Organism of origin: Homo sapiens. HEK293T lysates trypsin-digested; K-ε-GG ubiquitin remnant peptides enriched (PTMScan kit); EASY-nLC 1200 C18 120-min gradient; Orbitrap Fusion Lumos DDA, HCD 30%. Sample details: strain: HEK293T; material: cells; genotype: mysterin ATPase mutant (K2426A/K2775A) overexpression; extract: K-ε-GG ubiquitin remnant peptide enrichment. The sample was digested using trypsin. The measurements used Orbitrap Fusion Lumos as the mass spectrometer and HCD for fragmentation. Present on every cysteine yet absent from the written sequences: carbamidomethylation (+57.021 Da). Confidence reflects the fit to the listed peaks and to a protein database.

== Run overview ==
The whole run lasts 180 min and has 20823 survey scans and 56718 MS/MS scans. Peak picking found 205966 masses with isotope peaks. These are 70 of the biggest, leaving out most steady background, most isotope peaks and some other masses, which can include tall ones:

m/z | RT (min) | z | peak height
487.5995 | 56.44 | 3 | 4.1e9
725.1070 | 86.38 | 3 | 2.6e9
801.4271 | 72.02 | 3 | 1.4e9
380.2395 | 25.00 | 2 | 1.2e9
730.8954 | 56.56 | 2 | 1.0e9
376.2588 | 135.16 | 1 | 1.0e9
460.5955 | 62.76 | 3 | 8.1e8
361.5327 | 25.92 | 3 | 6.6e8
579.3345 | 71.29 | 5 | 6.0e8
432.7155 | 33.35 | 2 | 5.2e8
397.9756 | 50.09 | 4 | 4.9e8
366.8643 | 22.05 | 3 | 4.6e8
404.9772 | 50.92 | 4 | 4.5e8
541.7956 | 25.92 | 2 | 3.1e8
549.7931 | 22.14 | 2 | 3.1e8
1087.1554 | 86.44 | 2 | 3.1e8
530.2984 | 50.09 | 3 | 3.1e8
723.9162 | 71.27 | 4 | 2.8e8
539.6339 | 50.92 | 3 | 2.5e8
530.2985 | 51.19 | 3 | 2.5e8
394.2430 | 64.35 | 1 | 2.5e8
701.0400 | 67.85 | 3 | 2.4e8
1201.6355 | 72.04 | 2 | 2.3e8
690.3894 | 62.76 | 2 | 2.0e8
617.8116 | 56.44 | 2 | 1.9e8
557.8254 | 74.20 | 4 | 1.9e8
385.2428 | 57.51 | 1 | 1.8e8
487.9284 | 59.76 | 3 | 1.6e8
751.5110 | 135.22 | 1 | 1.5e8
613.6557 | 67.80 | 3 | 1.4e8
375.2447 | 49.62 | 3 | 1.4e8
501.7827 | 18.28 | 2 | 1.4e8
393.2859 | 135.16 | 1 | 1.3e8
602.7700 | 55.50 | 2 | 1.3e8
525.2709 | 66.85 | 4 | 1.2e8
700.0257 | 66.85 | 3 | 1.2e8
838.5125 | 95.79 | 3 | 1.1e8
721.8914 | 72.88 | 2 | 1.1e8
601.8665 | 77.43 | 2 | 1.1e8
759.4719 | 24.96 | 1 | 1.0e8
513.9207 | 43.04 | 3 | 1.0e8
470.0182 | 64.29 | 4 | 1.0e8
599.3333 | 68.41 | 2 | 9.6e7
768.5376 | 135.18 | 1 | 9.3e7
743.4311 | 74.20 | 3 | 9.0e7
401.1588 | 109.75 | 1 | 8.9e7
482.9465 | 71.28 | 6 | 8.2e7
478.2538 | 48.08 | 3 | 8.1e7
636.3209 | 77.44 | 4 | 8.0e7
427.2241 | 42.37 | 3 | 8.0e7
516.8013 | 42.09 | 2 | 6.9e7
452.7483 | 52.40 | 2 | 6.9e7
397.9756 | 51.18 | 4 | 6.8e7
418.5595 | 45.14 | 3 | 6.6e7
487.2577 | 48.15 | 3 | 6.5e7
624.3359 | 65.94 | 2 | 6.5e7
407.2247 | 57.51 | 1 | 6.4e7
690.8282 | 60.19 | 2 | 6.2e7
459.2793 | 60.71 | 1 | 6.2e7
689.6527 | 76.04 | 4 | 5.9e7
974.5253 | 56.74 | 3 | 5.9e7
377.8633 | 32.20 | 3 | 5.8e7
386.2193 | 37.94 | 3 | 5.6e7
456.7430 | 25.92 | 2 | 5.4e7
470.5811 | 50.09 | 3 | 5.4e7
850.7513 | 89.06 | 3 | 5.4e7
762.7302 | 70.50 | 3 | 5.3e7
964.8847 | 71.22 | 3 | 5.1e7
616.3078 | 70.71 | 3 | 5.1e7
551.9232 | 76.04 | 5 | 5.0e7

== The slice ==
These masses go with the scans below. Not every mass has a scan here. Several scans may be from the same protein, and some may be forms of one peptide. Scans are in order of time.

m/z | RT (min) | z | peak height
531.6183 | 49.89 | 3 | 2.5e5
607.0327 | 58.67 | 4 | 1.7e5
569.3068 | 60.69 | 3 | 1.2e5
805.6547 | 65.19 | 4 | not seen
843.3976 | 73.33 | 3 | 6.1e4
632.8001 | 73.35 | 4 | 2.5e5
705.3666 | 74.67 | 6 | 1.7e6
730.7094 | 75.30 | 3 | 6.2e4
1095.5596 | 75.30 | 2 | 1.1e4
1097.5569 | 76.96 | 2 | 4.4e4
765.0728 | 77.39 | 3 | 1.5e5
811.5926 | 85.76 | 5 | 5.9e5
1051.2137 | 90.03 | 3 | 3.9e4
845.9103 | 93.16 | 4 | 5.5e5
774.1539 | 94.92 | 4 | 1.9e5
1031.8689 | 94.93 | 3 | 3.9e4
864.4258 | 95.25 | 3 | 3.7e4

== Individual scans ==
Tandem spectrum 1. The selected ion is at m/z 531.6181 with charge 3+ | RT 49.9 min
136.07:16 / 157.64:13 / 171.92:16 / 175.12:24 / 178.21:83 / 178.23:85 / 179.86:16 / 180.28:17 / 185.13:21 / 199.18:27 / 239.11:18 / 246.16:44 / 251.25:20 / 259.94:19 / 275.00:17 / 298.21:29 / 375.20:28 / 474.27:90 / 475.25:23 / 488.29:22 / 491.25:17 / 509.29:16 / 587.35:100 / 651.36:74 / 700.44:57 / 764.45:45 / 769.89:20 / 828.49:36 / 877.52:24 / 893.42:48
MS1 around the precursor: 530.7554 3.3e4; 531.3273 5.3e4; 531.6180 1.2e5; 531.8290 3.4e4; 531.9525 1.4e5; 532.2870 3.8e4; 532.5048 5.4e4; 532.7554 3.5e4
Peak identities: 587.35 y5, 474.27 y4, 700.44 y6, 893.42 b7, 246.16 y2, 828.49 y7, 375.20 y3, 175.12 y1, 136.07 immonium Y
Proposed peptide: YK[GG]SNSAQLLVEAR
Reliability: 0.99
Source protein: E3 ubiquitin-protein ligase ARIH2 (ARIH2, O95376)

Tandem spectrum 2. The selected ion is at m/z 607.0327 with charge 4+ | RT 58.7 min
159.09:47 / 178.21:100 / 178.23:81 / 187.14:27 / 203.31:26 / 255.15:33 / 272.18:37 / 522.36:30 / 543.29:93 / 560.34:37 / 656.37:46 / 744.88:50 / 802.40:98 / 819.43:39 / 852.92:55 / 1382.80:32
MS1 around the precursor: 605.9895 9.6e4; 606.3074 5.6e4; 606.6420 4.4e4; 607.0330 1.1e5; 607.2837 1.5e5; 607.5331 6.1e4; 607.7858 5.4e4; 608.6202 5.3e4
Peak identities: 802.40 y7-NH3, 543.29 y5, 159.09 immonium W, 656.37 y6, 819.43 y7, 272.18 a2
Proposed peptide: WLTK[GG]CADDSETANYISAHTK
Reliability: 0.60
Source protein: E3 ubiquitin-protein ligase ARIH2 (ARIH2, O95376), if the peptide is right

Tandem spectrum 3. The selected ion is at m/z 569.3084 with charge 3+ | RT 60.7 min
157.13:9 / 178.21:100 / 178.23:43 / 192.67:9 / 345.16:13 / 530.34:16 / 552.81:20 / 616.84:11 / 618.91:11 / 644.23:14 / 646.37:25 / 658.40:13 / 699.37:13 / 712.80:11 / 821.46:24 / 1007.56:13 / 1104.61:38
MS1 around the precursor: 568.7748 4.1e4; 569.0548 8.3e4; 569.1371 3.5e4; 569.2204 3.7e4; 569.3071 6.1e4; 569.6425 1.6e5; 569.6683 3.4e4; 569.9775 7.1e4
Peak identities: 1104.61 y8, 821.46 y5, 552.81 y8++, 530.34 y3, 658.40 y4, 1007.56 y7, 345.16 b3, 157.13 a2
Proposed peptide: IACVSAPSVYQK[GG]LR
Reliability: 0.90
Source protein: EEF1A lysine methyltransferase 1 (EEF1AKMT1, Q8WVE0)

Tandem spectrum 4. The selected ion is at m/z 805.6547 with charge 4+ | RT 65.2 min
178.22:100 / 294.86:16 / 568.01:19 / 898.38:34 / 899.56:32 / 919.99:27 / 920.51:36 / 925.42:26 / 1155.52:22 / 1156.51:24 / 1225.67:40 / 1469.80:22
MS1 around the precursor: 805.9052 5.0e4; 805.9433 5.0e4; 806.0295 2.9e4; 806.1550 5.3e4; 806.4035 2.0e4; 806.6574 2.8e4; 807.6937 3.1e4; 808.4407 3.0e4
Peak identities: 898.38 b8, 919.99 y17++, 1155.52 b11
Proposed peptide: ARGPEEEEIGSPEPMAAPASASQK[GG]LSPLQK
Reliability: 0.50
Other contenders: ARGPEEEEIGSPEPMAAPASASQKLSPLQK[GG], probability 0.10
The doubt is over which residue is modified.
Source protein: Kinesin-like protein KIF22 (KIF22, Q14807), if the peptide is right

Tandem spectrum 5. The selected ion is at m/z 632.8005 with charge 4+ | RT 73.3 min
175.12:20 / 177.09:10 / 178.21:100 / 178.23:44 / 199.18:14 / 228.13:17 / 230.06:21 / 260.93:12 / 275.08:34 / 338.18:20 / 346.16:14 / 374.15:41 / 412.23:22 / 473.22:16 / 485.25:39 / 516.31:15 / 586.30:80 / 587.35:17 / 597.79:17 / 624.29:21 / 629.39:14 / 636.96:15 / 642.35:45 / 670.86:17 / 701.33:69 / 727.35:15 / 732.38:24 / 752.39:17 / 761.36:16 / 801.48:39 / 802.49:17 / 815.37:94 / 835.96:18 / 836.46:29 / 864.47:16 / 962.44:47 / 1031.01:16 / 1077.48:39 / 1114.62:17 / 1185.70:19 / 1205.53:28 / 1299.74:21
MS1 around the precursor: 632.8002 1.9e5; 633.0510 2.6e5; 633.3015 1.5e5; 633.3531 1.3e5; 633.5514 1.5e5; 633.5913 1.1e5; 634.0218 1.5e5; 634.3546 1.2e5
Peak identities: 815.37 y6, 586.30 y4, 701.33 y5, 962.44 y7, 374.15 b3, 1077.48 y8, 485.25 y3, 275.08 b2, 1205.53 y9, 338.18 y2, 175.12 y1, 473.22 b4, 346.16 a3
Proposed peptide: CNVVPHFNK[GG]IQDFNDTFYR
Reliability: 0.99
Source protein: NEDD8-activating enzyme E1 catalytic subunit (UBA3, Q8TBC4)

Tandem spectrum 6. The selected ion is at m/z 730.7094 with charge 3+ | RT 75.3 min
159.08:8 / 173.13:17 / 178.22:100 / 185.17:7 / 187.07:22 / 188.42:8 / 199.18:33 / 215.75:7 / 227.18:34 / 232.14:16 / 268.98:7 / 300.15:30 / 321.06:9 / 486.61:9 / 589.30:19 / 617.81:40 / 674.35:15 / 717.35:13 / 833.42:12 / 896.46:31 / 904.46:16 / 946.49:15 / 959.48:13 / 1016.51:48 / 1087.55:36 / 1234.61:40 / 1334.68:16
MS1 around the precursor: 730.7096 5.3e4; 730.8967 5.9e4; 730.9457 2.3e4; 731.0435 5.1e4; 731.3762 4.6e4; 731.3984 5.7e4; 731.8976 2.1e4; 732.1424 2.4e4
Peak identities: 896.46 y16++, 300.15 b3, 187.07 b2, 904.46 y8, 1334.68 y11, 833.42 y7, 159.08 a2
Proposed peptide: DALVSGALESTK[GG]ASELDLEK
Reliability: 0.90
Source protein: Breakpoint cluster region protein (BCR, P11274)

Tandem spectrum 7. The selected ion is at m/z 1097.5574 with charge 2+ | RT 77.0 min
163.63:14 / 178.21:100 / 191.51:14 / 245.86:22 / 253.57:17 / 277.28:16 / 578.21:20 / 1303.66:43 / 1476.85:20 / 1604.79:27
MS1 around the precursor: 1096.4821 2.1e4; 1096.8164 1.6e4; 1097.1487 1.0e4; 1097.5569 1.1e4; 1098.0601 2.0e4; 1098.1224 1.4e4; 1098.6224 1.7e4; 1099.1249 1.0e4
Peak identities: 1303.66 y12, 1604.79 y15
Proposed peptide: ALK[GG]YSVDPSIVNISDEMAK
Reliability: 0.60
Source protein: Isoform 6 of Sodium bicarbonate cotransporter 3 (SLC4A7, Q9Y6M7-6) (or a close relative), if the peptide is right

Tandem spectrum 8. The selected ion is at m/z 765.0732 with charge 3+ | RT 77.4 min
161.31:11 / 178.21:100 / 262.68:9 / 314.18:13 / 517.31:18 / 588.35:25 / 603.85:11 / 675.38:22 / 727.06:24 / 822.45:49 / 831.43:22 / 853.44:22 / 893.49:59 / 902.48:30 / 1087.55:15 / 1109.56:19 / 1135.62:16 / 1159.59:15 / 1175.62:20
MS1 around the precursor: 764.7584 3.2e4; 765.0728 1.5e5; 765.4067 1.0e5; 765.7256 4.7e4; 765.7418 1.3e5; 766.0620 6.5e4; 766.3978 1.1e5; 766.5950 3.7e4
Peak identities: 893.49 y9, 822.45 y8, 902.48 b9, 588.35 y6, 853.44 b16++, 675.38 y7, 831.43 b8, 517.31 y5, 1135.62 y10, 1087.55 b11, 314.18 internal-AK[GG]
Proposed peptide: [Gln->pyro-Glu]-QVLHGEALAGQAK[GG]AFSAAASLR
Reliability: 0.90
Source protein: Adenylyltransferase and sulfurtransferase MOCS3 (MOCS3, O95396)

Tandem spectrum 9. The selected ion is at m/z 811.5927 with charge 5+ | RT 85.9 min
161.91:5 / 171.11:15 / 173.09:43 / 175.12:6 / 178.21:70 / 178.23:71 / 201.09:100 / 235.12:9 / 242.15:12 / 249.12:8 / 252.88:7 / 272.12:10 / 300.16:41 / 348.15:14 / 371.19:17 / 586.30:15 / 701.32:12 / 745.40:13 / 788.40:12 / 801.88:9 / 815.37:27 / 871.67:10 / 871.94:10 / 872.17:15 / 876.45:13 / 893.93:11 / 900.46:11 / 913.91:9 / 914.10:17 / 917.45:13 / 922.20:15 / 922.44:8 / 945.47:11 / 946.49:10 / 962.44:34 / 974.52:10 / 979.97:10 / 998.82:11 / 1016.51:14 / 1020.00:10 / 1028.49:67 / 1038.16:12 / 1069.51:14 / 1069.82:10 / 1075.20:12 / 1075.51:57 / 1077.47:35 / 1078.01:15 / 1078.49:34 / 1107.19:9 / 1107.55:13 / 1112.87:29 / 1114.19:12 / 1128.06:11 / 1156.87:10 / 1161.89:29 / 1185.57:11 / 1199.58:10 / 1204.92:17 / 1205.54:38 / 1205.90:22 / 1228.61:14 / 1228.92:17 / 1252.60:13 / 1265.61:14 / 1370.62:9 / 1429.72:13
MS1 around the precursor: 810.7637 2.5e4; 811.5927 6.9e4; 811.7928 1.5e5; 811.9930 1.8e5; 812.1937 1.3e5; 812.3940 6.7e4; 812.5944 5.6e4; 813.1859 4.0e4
Relative to scan 5, this peptide measures about 1525.75 Da heavier. Recurring here: that scan's y1, y4, y5, y6, y7, y8 and y9.
Peak identities: 201.09 b2, 1028.49 y15++, 173.09 a2, 300.16 b3, 1205.54 y9, 1077.47 y8, 962.44 y7, 1112.87 y26+++, 1161.89 y27+++, 815.37 y6, 1204.92 y28+++, 371.19 b4, 1078.01 y16++, 171.11 internal-VA, 586.30 y4, 1228.61 y29+++, 348.15 internal-AEF, 1069.51 y16-NH3++, 1075.20 y25+++, 701.32 y5, 242.15 internal-IQ, 998.82 y23+++, 945.47 b9, 1199.58 b11-NH3, 979.97 y14++, 1156.87 b29+++, 272.12 internal-AAE, 175.12 y1
Proposed peptide: AEVAAEFLNDRVPNCNVVPHFNK[GG]IQDFNDTFYR
Reliability: 0.99
Source protein: NEDD8-activating enzyme E1 catalytic subunit (UBA3, Q8TBC4)

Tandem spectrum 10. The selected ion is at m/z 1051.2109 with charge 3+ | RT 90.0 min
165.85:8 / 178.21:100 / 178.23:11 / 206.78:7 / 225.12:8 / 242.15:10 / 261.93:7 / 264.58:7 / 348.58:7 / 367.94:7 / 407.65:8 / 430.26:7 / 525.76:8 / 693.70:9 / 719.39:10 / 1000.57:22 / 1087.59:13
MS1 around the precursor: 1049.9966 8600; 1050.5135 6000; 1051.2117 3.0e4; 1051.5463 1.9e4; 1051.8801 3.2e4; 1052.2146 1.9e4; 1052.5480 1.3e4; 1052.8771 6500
Peak identities: 1000.57 y10, 1087.59 y11, 242.15 b2, 719.39 y7, 225.12 b2-NH3
Proposed peptide: LQEVLDYLTNSASLQM[Oxidation]K[GG]SPAITATLEGK
Reliability: 0.60
Source protein: NEDD8-activating enzyme E1 catalytic subunit (UBA3, Q8TBC4), if the peptide is right

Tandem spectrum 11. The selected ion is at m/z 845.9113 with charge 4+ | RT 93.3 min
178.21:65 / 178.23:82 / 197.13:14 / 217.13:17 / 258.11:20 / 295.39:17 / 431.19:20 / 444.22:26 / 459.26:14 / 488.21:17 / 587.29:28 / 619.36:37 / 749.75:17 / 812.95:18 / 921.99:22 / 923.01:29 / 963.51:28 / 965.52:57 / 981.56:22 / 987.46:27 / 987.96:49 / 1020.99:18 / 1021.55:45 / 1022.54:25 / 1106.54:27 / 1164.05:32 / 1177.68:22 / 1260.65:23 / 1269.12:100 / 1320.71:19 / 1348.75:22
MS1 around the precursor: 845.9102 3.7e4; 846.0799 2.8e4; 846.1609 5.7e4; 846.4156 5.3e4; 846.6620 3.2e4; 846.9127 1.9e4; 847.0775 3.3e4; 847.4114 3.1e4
Peak identities: 1269.12 y20++, 1021.55 y7, 1164.05 y18++, 1106.54 y17++, 258.11 b2, 431.19 internal-PFGE, 1320.71 y9, 488.21 internal-PFGEG
Proposed peptide: EQPFGEGVPLDGDDPEHIQWIFQK[GG]SLER
Reliability: 0.60
Source protein: NEDD8-activating enzyme E1 catalytic subunit (UBA3, Q8TBC4), if the peptide is right

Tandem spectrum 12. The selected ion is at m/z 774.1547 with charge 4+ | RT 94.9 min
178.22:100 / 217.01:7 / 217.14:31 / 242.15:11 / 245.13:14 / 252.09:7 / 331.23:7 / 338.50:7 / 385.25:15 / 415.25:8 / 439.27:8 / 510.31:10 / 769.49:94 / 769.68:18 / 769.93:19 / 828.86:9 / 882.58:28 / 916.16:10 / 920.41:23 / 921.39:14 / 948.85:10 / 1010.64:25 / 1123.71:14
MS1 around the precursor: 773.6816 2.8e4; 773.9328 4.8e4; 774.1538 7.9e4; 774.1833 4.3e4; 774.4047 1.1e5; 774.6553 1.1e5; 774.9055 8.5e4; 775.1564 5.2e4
Peak identities: 769.49 y6, 217.14 a2, 882.58 y7, 1010.64 y8, 920.41 b17-H2O++, 385.25 y6++, 245.13 b2, 1123.71 y9, 242.15 internal-LQ, 828.86 b14++, 439.27 internal-PVK[GG], 331.23 y3
Proposed peptide: MLQDDDDTVHLPFEGGSLLQIPVK[GG]ALK
Reliability: 0.90
Source protein: Isoform 6 of Sodium bicarbonate cotransporter 3 (SLC4A7, Q9Y6M7-6) (or a close relative)

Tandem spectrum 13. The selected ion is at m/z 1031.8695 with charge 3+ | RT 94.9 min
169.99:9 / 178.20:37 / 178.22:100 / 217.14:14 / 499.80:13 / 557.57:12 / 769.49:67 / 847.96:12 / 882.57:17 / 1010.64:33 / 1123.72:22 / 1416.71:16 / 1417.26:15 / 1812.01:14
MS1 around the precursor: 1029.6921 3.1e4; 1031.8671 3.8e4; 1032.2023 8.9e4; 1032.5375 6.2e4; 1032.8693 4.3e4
Same neutral mass as scan 12, at another charge and at about the same time. Recurring here: scan 12's y6, y7, y8 and y9.
Peak identities: 769.49 y6, 1010.64 y8, 1123.72 y9, 882.57 y7, 1416.71 y25-NH3++, 217.14 a2
Proposed peptide: MLQDDDDTVHLPFEGGSLLQIPVK[GG]ALK
Reliability: 0.55
Source protein: Isoform 6 of Sodium bicarbonate cotransporter 3 (SLC4A7, Q9Y6M7-6) (or a close relative), if the peptide is right

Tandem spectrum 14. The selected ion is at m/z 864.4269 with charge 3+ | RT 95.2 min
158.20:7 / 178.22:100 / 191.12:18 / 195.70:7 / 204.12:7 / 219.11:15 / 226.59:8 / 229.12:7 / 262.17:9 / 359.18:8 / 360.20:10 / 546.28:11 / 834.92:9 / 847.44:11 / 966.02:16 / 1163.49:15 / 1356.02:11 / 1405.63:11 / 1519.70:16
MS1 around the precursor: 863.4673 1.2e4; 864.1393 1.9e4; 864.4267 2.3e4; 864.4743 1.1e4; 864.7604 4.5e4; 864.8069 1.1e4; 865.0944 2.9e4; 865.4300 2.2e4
Peak identities: 191.12 a2, 1519.70 y11, 1163.49 y9, 219.11 b2, 1405.63 y10, 546.28 y4, 360.20 y3
Proposed peptide: FATGDIIQIINK[GG]DDSNWWQGR
Reliability: 0.90
Source protein: 55 kDa erythrocyte membrane protein (MPP1, Q00013)

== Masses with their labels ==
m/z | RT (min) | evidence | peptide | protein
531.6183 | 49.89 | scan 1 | YK[GG]SNSAQLLVEAR | ARIH2
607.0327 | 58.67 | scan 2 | WLTK[GG]CADDSETANYISAHTK (uncertain) | ARIH2, if the peptide is right
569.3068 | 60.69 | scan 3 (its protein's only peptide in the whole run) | IACVSAPSVYQK[GG]LR | EEF1AKMT1 (rests on one peptide)
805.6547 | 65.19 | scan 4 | ARGPEEEEIGSPEPMAAPASASQK[GG]LSPLQK (uncertain) | KIF22, if the peptide is right
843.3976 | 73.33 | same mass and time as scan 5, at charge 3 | CNVVPHFNK[GG]IQDFNDTFYR | UBA3
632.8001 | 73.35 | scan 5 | CNVVPHFNK[GG]IQDFNDTFYR | UBA3
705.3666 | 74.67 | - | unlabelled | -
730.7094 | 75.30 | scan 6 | DALVSGALESTK[GG]ASELDLEK | BCR
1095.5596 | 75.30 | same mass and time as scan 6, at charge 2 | DALVSGALESTK[GG]ASELDLEK | BCR
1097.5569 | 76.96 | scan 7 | ALK[GG]YSVDPSIVNISDEMAK (uncertain) | SLC4A7 (or a close relative), if the peptide is right
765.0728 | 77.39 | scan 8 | [Gln->pyro-Glu]-QVLHGEALAGQAK[GG]AFSAAASLR | MOCS3
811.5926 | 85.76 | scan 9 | AEVAAEFLNDRVPNCNVVPHFNK[GG]IQDFNDTFYR | UBA3
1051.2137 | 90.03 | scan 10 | LQEVLDYLTNSASLQM[Oxidation]K[GG]SPAITATLEGK (uncertain) | UBA3, if the peptide is right
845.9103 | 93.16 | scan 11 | EQPFGEGVPLDGDDPEHIQWIFQK[GG]SLER (uncertain) | UBA3, if the peptide is right
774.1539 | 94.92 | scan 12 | MLQDDDDTVHLPFEGGSLLQIPVK[GG]ALK | SLC4A7 (or a close relative)
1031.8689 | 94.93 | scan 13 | MLQDDDDTVHLPFEGGSLLQIPVK[GG]ALK (uncertain) | SLC4A7 (or a close relative), if the peptide is right
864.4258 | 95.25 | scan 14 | FATGDIIQIINK[GG]DDSNWWQGR | MPP1

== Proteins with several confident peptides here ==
- Scans 5 and 9: 2 peptides of NEDD8-activating enzyme E1 catalytic subunit (UBA3, Q8TBC4). These scans cover residues 125-157 of its 463 residues. Scans 10 and 11 may belong here too.